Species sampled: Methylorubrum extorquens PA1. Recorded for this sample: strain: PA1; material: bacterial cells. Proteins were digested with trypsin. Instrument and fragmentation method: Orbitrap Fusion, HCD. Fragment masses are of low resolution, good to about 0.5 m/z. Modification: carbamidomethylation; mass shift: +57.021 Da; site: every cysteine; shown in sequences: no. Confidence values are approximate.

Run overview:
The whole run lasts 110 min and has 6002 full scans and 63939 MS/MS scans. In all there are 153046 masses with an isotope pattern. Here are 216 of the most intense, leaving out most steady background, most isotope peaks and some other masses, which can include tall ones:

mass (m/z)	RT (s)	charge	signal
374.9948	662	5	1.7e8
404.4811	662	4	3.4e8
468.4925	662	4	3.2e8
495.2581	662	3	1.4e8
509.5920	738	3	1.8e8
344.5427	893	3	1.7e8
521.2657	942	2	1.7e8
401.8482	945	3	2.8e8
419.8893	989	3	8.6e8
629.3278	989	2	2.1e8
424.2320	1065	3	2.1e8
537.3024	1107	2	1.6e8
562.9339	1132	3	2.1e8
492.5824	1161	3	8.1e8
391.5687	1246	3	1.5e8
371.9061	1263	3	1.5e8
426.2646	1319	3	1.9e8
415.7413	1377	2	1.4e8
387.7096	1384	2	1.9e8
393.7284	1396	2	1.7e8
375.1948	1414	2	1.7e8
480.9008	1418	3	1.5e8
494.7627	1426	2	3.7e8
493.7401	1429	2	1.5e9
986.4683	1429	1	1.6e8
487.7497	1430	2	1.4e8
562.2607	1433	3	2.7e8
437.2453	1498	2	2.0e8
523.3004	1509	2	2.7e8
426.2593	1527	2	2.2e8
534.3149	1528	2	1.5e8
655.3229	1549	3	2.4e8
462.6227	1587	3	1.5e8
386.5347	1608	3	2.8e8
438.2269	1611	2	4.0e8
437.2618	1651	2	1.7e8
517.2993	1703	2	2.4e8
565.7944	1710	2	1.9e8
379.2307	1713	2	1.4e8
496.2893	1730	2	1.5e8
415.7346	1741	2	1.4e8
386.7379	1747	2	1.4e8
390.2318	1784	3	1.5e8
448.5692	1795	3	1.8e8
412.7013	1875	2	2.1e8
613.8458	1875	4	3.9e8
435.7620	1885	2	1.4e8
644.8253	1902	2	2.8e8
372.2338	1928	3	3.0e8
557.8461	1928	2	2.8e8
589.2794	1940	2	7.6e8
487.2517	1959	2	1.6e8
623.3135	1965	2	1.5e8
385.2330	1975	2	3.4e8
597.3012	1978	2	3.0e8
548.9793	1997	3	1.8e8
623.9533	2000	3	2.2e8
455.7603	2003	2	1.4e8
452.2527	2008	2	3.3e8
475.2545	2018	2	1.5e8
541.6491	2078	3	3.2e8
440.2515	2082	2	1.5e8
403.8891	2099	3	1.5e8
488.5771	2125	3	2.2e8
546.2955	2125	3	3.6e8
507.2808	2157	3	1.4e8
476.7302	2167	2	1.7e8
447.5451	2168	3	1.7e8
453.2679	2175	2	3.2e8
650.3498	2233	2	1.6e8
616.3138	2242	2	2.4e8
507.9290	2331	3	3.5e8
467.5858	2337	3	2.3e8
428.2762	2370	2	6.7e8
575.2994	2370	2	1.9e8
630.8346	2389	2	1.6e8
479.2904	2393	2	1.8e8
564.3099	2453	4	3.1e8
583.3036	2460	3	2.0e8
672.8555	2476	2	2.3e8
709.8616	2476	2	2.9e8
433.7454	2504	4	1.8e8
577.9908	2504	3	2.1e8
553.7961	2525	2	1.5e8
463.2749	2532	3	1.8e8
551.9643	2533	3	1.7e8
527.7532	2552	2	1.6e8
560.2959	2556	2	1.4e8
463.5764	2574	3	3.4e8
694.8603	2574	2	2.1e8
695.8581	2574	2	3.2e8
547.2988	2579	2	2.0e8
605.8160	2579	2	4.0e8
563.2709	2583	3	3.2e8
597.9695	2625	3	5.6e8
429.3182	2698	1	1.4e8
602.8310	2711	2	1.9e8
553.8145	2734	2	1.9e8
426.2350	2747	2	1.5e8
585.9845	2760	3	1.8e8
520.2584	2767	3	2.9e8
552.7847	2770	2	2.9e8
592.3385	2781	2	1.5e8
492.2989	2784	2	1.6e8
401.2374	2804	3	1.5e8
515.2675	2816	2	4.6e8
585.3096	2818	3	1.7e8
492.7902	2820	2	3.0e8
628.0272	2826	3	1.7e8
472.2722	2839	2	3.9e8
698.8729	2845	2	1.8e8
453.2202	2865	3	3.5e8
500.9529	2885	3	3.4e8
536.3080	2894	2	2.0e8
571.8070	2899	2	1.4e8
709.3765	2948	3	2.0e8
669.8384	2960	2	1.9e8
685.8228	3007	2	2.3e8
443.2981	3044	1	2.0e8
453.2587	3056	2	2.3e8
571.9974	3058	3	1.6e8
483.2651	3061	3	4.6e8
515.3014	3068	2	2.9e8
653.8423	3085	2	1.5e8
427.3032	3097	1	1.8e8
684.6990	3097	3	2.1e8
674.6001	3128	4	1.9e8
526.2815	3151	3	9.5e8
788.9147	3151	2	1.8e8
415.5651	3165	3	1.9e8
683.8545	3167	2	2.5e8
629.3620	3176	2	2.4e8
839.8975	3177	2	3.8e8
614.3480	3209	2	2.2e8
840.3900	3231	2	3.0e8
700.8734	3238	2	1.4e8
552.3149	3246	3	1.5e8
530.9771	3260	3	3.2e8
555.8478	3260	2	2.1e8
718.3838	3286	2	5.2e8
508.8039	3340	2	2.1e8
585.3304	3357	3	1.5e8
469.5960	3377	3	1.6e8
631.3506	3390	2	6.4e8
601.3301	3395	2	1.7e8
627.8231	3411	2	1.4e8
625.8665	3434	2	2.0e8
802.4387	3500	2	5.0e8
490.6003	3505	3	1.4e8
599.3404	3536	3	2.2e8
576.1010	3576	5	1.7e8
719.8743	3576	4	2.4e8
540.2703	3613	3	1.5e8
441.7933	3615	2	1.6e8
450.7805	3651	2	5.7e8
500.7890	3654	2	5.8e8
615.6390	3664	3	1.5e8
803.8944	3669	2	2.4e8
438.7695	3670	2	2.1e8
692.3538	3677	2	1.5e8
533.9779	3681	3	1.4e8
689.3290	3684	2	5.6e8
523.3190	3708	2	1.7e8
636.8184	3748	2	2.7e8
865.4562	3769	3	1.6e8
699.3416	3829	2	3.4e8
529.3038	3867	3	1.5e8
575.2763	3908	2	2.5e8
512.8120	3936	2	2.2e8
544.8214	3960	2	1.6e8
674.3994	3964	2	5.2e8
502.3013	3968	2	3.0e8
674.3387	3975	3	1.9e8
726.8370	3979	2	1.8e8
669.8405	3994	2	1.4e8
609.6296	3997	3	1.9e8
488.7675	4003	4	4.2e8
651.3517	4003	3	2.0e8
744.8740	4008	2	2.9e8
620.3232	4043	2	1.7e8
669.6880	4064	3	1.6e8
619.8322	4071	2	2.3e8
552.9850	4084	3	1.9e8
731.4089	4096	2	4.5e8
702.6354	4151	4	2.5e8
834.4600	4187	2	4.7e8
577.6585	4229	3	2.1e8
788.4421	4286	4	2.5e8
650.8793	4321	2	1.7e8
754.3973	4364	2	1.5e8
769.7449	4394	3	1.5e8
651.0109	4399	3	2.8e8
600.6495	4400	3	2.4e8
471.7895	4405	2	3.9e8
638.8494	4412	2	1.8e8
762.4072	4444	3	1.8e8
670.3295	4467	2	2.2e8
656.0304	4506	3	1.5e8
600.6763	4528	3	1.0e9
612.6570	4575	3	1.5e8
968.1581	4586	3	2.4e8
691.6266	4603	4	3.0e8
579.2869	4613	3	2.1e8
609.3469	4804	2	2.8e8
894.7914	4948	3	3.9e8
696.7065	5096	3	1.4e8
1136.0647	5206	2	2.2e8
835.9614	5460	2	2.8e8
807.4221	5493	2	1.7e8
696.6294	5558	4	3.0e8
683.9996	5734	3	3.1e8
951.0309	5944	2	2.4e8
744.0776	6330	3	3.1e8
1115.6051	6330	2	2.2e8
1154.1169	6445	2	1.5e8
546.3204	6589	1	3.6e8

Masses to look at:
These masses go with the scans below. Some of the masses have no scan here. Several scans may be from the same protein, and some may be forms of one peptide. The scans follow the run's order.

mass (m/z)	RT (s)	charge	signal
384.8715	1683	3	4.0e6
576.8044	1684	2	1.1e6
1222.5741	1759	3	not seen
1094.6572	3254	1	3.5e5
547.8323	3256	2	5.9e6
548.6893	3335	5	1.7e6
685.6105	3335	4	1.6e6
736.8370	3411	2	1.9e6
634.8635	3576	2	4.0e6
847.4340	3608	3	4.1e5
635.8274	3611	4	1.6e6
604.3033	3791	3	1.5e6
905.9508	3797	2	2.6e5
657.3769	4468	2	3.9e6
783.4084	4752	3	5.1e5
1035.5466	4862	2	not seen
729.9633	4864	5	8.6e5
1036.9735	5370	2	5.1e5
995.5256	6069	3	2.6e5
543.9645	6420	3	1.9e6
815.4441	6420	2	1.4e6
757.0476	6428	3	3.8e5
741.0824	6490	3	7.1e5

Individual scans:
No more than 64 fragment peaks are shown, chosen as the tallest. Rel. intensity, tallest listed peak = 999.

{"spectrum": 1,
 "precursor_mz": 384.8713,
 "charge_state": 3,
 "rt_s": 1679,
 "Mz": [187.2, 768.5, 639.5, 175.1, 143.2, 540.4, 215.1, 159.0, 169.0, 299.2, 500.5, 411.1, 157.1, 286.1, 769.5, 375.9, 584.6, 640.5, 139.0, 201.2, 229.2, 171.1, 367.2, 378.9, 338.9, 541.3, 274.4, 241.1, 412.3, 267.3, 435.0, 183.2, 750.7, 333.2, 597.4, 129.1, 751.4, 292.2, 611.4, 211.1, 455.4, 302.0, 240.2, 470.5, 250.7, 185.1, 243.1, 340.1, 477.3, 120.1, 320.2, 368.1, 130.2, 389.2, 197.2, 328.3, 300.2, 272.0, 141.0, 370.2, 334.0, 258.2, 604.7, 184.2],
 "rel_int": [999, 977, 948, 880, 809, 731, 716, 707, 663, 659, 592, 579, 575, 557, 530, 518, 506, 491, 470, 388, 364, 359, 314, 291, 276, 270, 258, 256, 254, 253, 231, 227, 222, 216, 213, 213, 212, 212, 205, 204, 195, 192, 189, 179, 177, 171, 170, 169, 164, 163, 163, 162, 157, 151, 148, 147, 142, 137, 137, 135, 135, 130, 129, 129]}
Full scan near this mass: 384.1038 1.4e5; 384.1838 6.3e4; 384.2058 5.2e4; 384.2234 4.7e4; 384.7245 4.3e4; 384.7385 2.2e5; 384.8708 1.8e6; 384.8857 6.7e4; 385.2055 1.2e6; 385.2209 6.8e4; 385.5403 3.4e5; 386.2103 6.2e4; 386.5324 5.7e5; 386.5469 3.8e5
Ranked matches:
  VDAVEVEHVR [0.99]
Ion assignments:
mz,ion
187.2,a2
768.5,y6
639.5,y5
175.1,y1
540.4,y4
215.1,b2
411.1,y3
157.1,y1-H2O
286.1,b3
769.5,y6 isotope
640.5,y5 isotope
541.3,y4 isotope
320.2,y5++

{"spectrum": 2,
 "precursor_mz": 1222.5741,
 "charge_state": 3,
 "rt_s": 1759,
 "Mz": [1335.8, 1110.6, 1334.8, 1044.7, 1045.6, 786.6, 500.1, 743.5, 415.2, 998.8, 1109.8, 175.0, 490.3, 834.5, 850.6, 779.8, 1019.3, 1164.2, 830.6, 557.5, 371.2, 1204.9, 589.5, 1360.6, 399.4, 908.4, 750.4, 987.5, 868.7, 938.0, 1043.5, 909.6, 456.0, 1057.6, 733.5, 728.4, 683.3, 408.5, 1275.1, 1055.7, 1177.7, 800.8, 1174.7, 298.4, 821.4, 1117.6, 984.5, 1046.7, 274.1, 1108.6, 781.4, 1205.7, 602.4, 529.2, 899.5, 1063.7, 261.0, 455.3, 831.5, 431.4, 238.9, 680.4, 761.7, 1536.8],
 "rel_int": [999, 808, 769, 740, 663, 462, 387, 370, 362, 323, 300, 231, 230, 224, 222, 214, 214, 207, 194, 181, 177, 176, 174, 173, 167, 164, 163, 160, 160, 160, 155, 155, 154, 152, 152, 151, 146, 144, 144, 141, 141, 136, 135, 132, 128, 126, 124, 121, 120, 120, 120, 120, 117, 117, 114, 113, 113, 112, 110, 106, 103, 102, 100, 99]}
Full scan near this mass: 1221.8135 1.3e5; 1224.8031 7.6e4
Ranked matches: no reliable match

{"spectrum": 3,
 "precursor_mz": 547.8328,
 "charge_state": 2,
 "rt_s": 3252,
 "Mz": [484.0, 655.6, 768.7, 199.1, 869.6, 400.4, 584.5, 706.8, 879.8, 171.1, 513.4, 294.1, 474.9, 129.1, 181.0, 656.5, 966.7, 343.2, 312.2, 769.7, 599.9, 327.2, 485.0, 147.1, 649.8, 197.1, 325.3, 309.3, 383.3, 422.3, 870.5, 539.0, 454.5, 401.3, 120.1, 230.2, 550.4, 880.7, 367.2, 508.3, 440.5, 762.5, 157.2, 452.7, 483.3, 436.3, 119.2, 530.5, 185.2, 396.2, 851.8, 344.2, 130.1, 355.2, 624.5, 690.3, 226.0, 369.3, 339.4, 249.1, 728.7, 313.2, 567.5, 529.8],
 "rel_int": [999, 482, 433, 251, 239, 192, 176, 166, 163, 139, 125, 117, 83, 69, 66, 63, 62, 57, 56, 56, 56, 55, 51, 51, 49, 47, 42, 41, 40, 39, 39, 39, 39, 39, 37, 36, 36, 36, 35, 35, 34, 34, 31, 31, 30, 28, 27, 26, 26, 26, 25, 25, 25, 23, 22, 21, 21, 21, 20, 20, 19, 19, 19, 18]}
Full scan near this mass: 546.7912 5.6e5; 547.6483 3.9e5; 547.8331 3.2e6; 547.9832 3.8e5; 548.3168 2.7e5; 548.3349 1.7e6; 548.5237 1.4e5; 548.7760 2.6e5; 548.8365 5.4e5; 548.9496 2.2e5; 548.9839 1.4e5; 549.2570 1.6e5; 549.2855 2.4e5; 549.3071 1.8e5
Ranked matches:
  GAPTLAAIGPVK [0.99]
Ion assignments:
mz,ion
484.0,y10++
655.6,y7
768.7,y8
869.6,y9
400.4,y4
584.5,y6
513.4,y5
474.9,y10-H2O++
656.5,y7 isotope
966.7,y10
343.2,y3
769.7,y8 isotope
327.2,b4
147.1,y1
325.3,y3-H2O
309.3,b4-H2O
383.3,y4-NH3
422.3,b5-H2O
870.5,y9 isotope
401.3,y4 isotope
440.5,b5
851.8,y9-H2O
567.5,y6-NH3

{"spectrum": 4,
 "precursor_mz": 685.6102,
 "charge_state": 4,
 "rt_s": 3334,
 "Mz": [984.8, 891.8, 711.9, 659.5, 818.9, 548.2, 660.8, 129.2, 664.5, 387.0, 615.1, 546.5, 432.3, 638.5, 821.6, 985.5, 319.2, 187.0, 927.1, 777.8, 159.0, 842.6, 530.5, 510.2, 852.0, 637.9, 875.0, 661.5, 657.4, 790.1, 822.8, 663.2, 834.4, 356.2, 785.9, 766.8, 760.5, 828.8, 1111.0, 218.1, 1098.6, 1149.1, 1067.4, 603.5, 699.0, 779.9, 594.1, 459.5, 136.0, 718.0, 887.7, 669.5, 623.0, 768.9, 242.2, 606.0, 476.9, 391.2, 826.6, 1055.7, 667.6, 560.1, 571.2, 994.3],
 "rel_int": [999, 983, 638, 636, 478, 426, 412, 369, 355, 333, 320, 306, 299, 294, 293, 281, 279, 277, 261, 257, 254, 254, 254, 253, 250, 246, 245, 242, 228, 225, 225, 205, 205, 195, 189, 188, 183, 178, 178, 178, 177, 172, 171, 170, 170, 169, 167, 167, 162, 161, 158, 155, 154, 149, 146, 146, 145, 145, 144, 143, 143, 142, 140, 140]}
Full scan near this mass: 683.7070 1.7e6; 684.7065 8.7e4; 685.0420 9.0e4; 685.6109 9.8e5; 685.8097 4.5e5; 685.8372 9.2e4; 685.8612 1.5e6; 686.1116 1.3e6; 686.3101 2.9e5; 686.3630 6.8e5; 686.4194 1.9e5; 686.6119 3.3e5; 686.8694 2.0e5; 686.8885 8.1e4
Ranked matches:
  VSVSAYPEKHPEAASLDADIEALKAK [0.99]
Ion assignments:
mz,ion
984.8,b19++
891.8,b17++
711.9,y20+++
659.5,y6
818.9,y23+++
548.2,y16+++
129.2,y1-H2O
387.0,y7++
821.6,y16++
927.1,b18++
777.8,b15++
530.5,y5
852.0,y24+++
790.1,y22+++
663.2,b12++
218.1,y2
1098.6,b10
1067.4,y20++
594.1,y11++ or y17+++
459.5,y4
136.0,Y immonium
887.7,y8
1055.7,y10-H2O

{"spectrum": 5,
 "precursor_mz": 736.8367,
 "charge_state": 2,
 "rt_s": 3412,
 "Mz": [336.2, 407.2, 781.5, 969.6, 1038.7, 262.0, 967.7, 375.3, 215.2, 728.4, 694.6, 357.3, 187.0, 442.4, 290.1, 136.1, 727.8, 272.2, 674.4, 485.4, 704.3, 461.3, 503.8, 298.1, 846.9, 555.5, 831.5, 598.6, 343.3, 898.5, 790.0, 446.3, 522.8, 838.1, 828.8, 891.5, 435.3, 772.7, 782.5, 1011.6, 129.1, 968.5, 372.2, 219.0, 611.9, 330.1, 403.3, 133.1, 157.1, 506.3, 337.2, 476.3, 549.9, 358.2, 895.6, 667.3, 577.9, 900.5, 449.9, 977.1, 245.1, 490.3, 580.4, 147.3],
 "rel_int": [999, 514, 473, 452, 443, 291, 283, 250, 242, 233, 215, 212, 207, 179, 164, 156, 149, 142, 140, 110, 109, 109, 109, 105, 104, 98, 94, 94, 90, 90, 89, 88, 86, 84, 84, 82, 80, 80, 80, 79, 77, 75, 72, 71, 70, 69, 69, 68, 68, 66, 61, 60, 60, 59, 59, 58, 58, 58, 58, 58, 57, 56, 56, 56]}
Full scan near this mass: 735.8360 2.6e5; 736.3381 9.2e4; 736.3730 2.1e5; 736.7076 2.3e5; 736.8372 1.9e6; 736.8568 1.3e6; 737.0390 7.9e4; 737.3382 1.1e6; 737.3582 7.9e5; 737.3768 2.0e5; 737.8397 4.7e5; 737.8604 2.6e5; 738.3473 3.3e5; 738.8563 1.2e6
Ranked matches:
  YGDVAGESGFDLSR [0.99]
Ion assignments:
mz,ion
336.2,b3
407.2,a4
781.5,y7
1038.7,y10
262.0,y2
967.7,y9
375.3,y3
694.6,y6
357.3,y3-H2O
727.8,prec-H2O++
674.4,b7-H2O
435.3,b4
782.5,y7 isotope
157.1,y1-H2O
506.3,b5
358.2,y3-H2O isotope
490.3,y4

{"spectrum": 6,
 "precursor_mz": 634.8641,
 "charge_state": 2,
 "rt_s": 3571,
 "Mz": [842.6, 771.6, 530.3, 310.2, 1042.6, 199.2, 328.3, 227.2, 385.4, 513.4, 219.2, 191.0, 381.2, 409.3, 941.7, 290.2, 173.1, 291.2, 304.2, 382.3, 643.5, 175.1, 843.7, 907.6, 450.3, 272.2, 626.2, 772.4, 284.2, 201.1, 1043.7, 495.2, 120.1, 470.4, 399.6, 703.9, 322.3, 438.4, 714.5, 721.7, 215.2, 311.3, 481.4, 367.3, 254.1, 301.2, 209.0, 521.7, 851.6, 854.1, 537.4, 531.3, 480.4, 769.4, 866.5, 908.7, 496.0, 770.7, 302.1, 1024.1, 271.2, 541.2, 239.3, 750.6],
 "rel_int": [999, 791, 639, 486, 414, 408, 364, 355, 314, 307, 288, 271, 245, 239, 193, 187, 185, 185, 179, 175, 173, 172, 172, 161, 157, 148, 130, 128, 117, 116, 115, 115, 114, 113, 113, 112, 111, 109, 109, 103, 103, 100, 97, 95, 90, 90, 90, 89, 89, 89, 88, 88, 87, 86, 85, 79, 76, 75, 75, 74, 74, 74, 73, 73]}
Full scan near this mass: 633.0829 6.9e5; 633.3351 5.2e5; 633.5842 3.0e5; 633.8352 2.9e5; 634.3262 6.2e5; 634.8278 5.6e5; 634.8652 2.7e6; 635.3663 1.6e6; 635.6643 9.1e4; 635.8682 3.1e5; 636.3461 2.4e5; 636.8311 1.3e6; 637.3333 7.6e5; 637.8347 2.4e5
Ranked matches:
  ILTVAGALPEER [0.99]
Ion assignments:
mz,ion
842.6,y8
771.6,y7
530.3,y4
310.2,b3-H2O
1042.6,y10
199.2,a2
328.3,b3
227.2,b2
409.3,b4-H2O
941.7,y9
304.2,y2
643.5,y5
175.1,y1
843.7,y8 isotope
626.2,prec-H2O++
772.4,y7 isotope
1043.7,y10 isotope
470.4,a5
714.5,y6
537.4,b6-H2O
531.3,y4 isotope
480.4,b5-H2O

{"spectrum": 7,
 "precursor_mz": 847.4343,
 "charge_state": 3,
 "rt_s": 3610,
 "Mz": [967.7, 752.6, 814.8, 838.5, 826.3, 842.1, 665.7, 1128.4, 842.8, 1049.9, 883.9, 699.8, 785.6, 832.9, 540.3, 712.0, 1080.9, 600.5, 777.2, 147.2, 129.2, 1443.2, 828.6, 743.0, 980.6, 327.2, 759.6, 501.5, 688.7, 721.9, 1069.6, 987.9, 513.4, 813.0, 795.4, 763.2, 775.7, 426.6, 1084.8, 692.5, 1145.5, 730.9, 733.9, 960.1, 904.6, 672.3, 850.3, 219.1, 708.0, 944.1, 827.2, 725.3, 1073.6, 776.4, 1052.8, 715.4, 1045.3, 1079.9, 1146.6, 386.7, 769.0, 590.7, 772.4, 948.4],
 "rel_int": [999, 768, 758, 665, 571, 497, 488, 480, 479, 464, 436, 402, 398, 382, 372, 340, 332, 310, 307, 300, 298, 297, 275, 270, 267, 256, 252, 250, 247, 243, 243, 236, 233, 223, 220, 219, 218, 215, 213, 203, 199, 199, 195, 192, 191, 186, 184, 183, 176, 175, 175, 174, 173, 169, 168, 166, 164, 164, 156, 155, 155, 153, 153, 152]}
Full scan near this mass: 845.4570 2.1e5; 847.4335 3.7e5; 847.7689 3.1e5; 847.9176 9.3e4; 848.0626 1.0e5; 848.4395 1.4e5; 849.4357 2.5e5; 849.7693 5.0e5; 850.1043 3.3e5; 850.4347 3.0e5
Compared with scan 4, the neutral mass is about 199.13 Da lighter. Moved by the same mass, divided by the ion's charge: scan 4's y16++ to 721.9 (y14++ here), y20++ to 967.7 (y18++ here), y23+++ to 752.6 (y21+++ here), y24+++ to 785.6 (y22+++ here).
Ranked matches:
  VSVSAYPEKHPEAASLDADIEALK [0.90]
Ion assignments:
mz,ion
967.7,y18++
752.6,y21+++
814.8,y23+++
1128.4,y21++
699.8,y19+++
785.6,y22+++
777.2,b15++
147.2,y1
759.6,y7
721.9,y14++
1084.8,y20++
1145.5,y11
733.9,b14++
1146.6,y11 isotope

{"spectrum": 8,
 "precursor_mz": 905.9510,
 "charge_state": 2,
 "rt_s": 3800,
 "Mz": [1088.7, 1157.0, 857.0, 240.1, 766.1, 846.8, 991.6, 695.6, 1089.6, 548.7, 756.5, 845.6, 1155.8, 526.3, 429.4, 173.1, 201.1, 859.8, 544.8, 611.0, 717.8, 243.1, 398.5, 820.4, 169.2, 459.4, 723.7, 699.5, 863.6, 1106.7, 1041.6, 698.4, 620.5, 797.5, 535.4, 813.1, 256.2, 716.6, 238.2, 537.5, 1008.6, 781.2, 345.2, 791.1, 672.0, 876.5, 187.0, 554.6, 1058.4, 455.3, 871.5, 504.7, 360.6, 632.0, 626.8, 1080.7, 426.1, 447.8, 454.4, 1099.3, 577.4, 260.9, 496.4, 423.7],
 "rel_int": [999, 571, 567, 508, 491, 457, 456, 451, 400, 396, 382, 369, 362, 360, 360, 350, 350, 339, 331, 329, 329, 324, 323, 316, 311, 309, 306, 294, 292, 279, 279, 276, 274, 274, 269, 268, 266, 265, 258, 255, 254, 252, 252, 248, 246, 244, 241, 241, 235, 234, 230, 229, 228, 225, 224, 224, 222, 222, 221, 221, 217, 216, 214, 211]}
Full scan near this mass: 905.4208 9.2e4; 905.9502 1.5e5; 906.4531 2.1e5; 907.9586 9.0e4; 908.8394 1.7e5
Ranked matches:
  VSIEFFPPKTEEMEK [0.99]
Ion assignments:
mz,ion
1088.7,y9
991.6,y8
1089.6,y9 isotope
756.5,y12++
429.4,b4
544.8,y9++
820.4,b7
169.2,b2-H2O
723.7,b6
813.1,y13++
876.5,y7-H2O
447.8,y7++
496.4,y8++

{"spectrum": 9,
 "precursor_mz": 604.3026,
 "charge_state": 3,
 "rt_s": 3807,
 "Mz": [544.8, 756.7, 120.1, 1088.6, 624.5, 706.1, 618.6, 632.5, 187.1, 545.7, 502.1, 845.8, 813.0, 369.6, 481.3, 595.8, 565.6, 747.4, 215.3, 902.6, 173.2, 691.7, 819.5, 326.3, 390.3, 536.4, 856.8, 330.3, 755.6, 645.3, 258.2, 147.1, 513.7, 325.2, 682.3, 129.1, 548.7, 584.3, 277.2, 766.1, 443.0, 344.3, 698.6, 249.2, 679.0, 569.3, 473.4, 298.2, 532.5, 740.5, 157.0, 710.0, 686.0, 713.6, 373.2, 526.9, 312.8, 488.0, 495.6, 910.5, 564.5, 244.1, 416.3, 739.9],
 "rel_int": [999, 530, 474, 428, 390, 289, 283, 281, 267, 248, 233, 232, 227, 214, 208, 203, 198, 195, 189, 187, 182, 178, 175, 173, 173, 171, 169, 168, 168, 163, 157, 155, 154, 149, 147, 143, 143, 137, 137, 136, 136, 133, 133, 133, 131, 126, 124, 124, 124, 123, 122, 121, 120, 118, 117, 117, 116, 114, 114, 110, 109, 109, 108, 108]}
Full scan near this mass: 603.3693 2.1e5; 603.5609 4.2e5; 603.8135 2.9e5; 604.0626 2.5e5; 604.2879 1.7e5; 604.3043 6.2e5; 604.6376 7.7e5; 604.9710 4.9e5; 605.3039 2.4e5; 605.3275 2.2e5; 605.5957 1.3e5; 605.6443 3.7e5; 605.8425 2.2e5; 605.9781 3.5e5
Same neutral mass as scan 8, in a different charge state and at about the same time. Recurring here: scan 8's y9, y9++, y12++ and y13++.
Ranked matches:
  VSIEFFPPKTEEMEK [0.99]
Ion assignments:
mz,ion
544.8,y9++
756.7,y12++
120.1,F immonium
1088.6,y9
618.6,y10++
187.1,b2
813.0,y13++
691.7,y11++
258.2,y2-H2O
147.1,y1
129.1,y1-H2O

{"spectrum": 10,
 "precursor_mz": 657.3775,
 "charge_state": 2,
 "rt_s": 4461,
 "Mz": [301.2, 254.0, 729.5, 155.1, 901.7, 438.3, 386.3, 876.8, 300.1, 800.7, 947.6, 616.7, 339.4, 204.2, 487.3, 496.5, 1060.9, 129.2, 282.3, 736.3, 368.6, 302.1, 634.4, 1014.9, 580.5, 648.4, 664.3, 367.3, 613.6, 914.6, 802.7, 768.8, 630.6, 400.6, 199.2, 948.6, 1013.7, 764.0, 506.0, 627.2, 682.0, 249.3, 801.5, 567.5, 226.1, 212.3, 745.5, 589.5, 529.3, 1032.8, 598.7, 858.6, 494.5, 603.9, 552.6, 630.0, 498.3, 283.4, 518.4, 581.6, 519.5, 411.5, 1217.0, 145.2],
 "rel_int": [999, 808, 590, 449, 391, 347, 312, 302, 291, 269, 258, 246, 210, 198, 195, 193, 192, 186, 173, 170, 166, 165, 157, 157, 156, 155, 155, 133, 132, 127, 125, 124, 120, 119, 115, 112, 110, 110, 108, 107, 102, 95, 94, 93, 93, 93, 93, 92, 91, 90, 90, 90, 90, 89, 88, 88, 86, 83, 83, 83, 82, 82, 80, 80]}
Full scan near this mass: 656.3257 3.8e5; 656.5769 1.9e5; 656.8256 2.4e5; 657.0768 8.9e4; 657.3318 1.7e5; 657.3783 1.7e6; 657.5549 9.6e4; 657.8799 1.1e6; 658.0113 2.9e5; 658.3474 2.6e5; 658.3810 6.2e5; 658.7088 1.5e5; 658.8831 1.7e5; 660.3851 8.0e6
Ranked matches:
  VSLLTALETPGGR [0.95]
Ion assignments:
mz,ion
729.5,y7
901.7,y9
386.3,y4
800.7,y8
616.7,y6
487.3,y5
496.5,b5-H2O
282.3,b3-H2O
1014.9,y10
567.5,b6-H2O

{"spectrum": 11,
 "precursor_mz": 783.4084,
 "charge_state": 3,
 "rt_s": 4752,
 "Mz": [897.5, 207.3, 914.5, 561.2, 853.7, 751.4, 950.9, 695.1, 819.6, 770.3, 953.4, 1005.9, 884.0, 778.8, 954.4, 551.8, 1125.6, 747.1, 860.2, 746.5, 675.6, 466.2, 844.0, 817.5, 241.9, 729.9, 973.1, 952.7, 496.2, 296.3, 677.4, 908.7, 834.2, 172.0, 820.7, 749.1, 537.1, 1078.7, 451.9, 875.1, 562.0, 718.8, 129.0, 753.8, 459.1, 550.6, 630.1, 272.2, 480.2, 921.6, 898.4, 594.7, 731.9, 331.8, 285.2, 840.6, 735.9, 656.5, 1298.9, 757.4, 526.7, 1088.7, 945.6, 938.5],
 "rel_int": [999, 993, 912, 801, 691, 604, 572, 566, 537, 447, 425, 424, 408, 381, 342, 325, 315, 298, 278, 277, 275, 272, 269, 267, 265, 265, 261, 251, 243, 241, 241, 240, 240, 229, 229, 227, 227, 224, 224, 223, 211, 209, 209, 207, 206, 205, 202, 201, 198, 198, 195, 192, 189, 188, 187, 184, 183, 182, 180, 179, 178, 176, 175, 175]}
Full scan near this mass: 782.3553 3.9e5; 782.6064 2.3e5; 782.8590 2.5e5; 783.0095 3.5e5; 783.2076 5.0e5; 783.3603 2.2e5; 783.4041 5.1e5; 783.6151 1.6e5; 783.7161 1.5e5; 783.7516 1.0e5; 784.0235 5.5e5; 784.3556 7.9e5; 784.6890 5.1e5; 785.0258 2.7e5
Ranked matches: not identified

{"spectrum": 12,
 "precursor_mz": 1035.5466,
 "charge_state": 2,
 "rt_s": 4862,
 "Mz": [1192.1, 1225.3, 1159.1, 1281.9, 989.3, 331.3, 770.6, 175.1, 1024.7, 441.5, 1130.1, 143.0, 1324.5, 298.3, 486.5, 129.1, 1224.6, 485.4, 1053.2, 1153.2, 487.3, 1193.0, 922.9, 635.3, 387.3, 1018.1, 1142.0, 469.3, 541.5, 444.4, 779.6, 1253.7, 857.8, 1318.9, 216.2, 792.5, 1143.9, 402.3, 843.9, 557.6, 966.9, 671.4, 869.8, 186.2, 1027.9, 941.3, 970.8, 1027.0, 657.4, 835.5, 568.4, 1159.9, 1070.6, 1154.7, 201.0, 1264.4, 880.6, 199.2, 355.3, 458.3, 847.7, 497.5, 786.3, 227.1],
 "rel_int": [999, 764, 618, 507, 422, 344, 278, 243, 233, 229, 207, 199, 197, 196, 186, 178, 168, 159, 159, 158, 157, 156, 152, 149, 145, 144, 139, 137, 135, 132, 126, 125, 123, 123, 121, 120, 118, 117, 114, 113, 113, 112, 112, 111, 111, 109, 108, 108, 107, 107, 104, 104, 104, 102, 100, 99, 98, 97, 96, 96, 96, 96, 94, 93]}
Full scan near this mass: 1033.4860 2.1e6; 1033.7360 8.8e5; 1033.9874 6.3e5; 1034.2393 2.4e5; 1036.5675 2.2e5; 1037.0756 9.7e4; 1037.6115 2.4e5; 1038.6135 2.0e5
Ranked matches: no confident match

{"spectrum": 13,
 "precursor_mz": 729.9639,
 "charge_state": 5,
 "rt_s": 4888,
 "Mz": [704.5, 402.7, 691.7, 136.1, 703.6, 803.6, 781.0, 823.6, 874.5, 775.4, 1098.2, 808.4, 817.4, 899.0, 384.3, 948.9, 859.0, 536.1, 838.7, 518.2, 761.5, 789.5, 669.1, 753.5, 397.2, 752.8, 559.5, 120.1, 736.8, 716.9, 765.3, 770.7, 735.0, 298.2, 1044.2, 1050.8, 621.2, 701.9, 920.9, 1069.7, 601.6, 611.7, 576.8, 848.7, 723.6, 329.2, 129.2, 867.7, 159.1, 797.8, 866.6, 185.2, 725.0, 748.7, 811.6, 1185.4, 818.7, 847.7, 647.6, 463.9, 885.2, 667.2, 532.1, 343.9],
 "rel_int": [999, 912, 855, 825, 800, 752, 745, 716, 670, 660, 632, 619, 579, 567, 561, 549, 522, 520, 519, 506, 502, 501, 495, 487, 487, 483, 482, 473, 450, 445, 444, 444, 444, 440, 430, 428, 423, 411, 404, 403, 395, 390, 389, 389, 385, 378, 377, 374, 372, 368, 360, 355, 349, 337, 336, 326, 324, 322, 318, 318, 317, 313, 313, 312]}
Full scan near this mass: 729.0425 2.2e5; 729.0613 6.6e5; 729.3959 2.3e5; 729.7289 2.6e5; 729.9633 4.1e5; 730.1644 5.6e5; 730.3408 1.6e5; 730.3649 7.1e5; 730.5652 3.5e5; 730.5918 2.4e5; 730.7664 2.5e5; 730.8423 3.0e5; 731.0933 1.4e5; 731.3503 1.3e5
Ranked matches:
  ETSLKPAAHLTCVDATKEEIDGVVQSYWDAGVR [0.90]
Ion assignments:
mz,ion
136.1,Y immonium
1098.2,b20++
848.7,b16++
159.1,W immonium
866.6,y7

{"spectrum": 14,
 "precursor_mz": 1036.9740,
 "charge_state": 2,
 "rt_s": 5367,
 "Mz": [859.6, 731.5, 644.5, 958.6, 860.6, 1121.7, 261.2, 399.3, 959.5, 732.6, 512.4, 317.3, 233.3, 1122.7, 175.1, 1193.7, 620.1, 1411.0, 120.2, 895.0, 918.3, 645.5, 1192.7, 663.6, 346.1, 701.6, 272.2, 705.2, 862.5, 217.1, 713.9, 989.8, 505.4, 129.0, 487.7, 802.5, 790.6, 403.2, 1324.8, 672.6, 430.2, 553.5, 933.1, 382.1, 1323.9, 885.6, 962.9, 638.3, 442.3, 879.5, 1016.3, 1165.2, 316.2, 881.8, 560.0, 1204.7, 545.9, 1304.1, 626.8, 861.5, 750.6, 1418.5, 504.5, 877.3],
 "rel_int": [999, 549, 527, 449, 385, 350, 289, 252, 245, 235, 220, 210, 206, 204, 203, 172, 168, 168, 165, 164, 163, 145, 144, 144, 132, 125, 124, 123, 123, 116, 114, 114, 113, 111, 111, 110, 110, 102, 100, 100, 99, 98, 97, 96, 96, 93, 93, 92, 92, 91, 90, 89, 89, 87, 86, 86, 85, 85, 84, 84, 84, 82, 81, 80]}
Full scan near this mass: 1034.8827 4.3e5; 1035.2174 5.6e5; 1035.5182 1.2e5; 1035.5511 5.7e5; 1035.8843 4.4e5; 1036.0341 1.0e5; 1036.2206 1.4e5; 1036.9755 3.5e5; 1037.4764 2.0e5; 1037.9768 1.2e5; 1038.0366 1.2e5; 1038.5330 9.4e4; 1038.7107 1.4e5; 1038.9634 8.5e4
Ranked matches:
  LFTDWSMAYVGASPDDAAR [0.99]
Ion assignments:
mz,ion
859.6,y9
731.5,y7
644.5,y6
958.6,y10
860.6,y9 isotope
1121.7,y11
261.2,b2
959.5,y10 isotope
732.6,y7 isotope
317.3,y3
233.3,a2
1122.7,y11 isotope
175.1,y1
120.2,F immonium
1192.7,y12
663.6,b5
802.5,y8
1324.8,b12-H2O
1323.9,y13
750.6,b6

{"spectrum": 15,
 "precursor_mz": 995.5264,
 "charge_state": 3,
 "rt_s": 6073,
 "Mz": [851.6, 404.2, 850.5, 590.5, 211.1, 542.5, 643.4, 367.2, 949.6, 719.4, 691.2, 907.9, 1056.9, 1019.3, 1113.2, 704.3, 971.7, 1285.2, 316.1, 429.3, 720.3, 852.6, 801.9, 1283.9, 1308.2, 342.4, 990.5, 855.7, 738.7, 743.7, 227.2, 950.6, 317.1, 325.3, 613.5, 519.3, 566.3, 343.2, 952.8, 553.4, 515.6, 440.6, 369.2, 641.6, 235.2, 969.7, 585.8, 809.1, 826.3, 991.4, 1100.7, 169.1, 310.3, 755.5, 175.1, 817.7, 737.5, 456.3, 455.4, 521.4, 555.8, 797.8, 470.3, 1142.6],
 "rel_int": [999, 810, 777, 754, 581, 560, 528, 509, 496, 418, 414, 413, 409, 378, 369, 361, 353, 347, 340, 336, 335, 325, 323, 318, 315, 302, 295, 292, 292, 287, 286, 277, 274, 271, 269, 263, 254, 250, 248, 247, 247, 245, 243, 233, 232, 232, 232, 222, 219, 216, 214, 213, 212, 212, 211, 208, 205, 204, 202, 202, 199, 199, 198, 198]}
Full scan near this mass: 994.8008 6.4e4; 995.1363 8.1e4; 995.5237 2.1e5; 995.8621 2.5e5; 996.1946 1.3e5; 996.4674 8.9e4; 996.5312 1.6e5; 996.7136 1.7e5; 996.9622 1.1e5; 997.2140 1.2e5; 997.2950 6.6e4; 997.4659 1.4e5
Ranked matches:
  SDLLIVNKTDLAPLVGADLSVMEADTQR [0.99]
Ion assignments:
mz,ion
851.6,y16++
404.2,y3
850.5,y7
590.5,y5
542.5,b5
949.6,y8
719.4,y6
691.2,b13++
316.1,b3
429.3,b4
1283.9,b12
950.6,y8 isotope
613.5,a6
519.3,y4
641.6,b6
755.5,b7
175.1,y1 or a2
737.5,b7-H2O or y14-H2O++

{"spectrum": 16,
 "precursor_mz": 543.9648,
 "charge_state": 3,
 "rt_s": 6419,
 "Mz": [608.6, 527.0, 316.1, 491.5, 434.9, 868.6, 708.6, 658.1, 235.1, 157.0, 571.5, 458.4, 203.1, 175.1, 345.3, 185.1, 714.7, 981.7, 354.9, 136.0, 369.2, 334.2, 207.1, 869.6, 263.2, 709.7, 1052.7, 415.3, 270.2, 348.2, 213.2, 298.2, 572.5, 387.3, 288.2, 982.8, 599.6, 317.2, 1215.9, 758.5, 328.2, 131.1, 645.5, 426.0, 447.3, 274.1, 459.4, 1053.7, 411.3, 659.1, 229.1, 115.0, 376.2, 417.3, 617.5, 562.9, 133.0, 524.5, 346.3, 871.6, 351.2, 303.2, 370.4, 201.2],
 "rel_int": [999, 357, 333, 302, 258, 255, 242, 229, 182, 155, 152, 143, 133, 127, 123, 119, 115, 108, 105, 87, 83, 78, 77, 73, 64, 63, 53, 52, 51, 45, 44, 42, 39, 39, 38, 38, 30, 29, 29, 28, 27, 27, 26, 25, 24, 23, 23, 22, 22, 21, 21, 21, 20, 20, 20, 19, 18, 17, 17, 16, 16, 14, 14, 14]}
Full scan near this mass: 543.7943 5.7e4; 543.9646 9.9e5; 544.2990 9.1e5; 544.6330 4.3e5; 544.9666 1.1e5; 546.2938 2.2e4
Ranked matches:
  SDLVYAICHLLGLR [0.99]
Ion assignments:
mz,ion
608.6,y10++
527.0,y9++
316.1,b3
491.5,y8++
434.9,y7++
868.6,y7
708.6,y6
658.1,y11++
157.0,y1-H2O
571.5,y5
458.4,y4
203.1,b2
175.1,y1 or a2
345.3,y3
185.1,b2-H2O
714.7,y12++
981.7,y8
354.9,y6++
136.0,Y immonium
869.6,y7 isotope
709.7,y6 isotope
1052.7,y9
415.3,b4
270.2,y2-H2O
298.2,b3-H2O
572.5,y5 isotope
387.3,a4
982.8,y8 isotope
1215.9,y10
459.4,y4 isotope
1053.7,y9 isotope

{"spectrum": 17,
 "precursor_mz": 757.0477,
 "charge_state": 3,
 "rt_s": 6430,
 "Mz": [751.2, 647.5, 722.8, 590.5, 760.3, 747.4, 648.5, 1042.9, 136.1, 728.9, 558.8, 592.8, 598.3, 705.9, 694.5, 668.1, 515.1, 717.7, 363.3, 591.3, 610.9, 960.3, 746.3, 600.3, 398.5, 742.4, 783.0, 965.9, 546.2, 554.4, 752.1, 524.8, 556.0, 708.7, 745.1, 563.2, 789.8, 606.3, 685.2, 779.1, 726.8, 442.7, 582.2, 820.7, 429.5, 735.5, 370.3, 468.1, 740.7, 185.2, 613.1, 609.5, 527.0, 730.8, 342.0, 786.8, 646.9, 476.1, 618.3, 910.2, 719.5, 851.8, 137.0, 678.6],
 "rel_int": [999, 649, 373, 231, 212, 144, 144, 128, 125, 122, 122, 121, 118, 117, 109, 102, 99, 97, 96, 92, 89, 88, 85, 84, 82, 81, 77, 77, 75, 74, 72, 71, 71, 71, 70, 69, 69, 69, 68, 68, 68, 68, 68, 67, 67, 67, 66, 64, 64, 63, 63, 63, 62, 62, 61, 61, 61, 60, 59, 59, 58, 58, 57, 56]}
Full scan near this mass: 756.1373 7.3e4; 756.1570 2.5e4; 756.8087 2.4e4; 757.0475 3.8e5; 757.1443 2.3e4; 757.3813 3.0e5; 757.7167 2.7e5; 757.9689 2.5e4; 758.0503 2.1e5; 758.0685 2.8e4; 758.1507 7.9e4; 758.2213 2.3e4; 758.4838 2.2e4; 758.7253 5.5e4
Ranked matches:
  DDGYYALHLFSQVLGGGLTSR [0.99]
Ion assignments:
mz,ion
751.2,prec-H2O+++
647.5,y7
590.5,y6
760.3,y8
648.5,y7 isotope
136.1,Y immonium
598.3,b10++
705.9,b12++
668.1,y13++
363.3,y3
591.3,y6 isotope
685.2,b6
910.2,y17++

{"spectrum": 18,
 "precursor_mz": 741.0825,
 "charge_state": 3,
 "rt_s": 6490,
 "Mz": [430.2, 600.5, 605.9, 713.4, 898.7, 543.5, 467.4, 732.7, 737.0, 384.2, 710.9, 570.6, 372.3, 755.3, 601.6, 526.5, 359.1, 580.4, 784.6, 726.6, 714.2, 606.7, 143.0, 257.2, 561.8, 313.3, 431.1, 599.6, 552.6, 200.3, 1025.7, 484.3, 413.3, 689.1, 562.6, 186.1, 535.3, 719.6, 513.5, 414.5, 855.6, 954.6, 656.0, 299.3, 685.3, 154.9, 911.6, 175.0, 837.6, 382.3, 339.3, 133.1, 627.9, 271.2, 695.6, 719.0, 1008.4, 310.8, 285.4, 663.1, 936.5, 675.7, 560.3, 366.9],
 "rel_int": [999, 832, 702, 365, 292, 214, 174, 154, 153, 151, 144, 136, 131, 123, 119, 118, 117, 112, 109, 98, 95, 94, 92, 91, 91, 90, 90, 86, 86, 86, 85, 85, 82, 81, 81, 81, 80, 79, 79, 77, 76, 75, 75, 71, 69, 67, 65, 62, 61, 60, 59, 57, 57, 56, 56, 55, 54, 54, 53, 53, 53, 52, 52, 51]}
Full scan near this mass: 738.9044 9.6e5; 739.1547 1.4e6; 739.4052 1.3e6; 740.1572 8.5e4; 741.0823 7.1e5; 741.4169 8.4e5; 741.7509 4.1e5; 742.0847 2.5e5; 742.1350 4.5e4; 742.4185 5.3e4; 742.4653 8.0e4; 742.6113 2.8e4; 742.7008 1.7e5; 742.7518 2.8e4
Ranked matches:
  AAGALTLEQVANALNALGIPSAR [0.99]
Ion assignments:
mz,ion
430.2,y4
600.5,y6
605.9,b13++
713.4,y7
898.7,y9
543.5,y5
467.4,b6-H2O
384.2,b5
570.6,b12++
755.3,b16++
601.6,y6 isotope
580.4,b7-H2O
784.6,y8
143.0,b2
431.1,y4 isotope
200.3,b3
1025.7,b11
413.3,y4-NH3
719.6,b15++
513.5,b11++
855.6,b9
954.6,b10
175.0,y1
837.6,b9-H2O
271.2,b4
695.6,y7-H2O

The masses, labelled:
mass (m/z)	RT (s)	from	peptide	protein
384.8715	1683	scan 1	VDAVEVEHVR	Putative protease (A0A2N9AP08)
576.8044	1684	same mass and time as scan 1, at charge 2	VDAVEVEHVR	Putative protease (A0A2N9AP08)
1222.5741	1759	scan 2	unknown	-
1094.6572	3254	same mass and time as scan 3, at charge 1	GAPTLAAIGPVK	Putative protease (A0A2N9AP08)
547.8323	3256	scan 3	GAPTLAAIGPVK	Putative protease (A0A2N9AP08)
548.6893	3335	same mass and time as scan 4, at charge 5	VSVSAYPEKHPEAASLDADIEALKAK	metF
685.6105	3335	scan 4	VSVSAYPEKHPEAASLDADIEALKAK	metF
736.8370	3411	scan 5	YGDVAGESGFDLSR	BLUF domain-containing protein (A0AAX3WCS0)
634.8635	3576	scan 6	ILTVAGALPEER	ureG1
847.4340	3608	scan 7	VSVSAYPEKHPEAASLDADIEALK	metF
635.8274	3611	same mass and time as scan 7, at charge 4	VSVSAYPEKHPEAASLDADIEALK	metF
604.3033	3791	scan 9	VSIEFFPPKTEEMEK	metF
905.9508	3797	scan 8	VSIEFFPPKTEEMEK	metF
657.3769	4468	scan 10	VSLLTALETPGGR	Putative protease (A0A2N9AP08)
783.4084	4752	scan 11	unknown	-
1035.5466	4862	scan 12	unknown	-
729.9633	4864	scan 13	ETSLKPAAHLTCVDATKEEIDGVVQSYWDAGVR	metF
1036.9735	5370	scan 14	LFTDWSMAYVGASPDDAAR	BLUF domain-containing protein (A0AAX3WCS0)
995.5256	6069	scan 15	SDLLIVNKTDLAPLVGADLSVMEADTQR	ureG1
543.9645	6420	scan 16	SDLVYAICHLLGLR	metF
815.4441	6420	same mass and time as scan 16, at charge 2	SDLVYAICHLLGLR	metF
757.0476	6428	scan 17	DDGYYALHLFSQVLGGGLTSR	Putative protease (A0A2N9AP08)
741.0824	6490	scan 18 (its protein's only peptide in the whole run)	AAGALTLEQVANALNALGIPSAR	Resolvase/invertase-type recombinase catalytic domain-containing protein (A0A2N9AN59) (rests on one peptide)

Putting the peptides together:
- Scans 1, 3, 10 and 17: 4 peptides of Putative protease (TK0001_2476, A0A2N9AP08, Methylorubrum extorquens). These scans cover residues 260-280, 351-363, 387-396 and 405-416 of its 431 residues.
- Scans 4, 7, 8, 9, 13 and 16: 5 peptides of Methylenetetrahydrofolate reductase (metF, A0AAX3WJC4, Methylorubrum extorquens). These scans cover residues 19-33, 74-106, 148-173 and 281-294 of its 310 residues.
- Scans 5 and 14: 2 peptides of BLUF domain-containing protein (KEC54_22665, A0AAX3WCS0, Methylorubrum extorquens). These scans cover residues 94-126 of its 148 residues.
- Scans 6 and 15: 2 peptides of Urease accessory protein UreG 1 (ureG1, A9W6X0, Methylorubrum extorquens). These scans cover residues 52-63 and 145-172 of its 204 residues.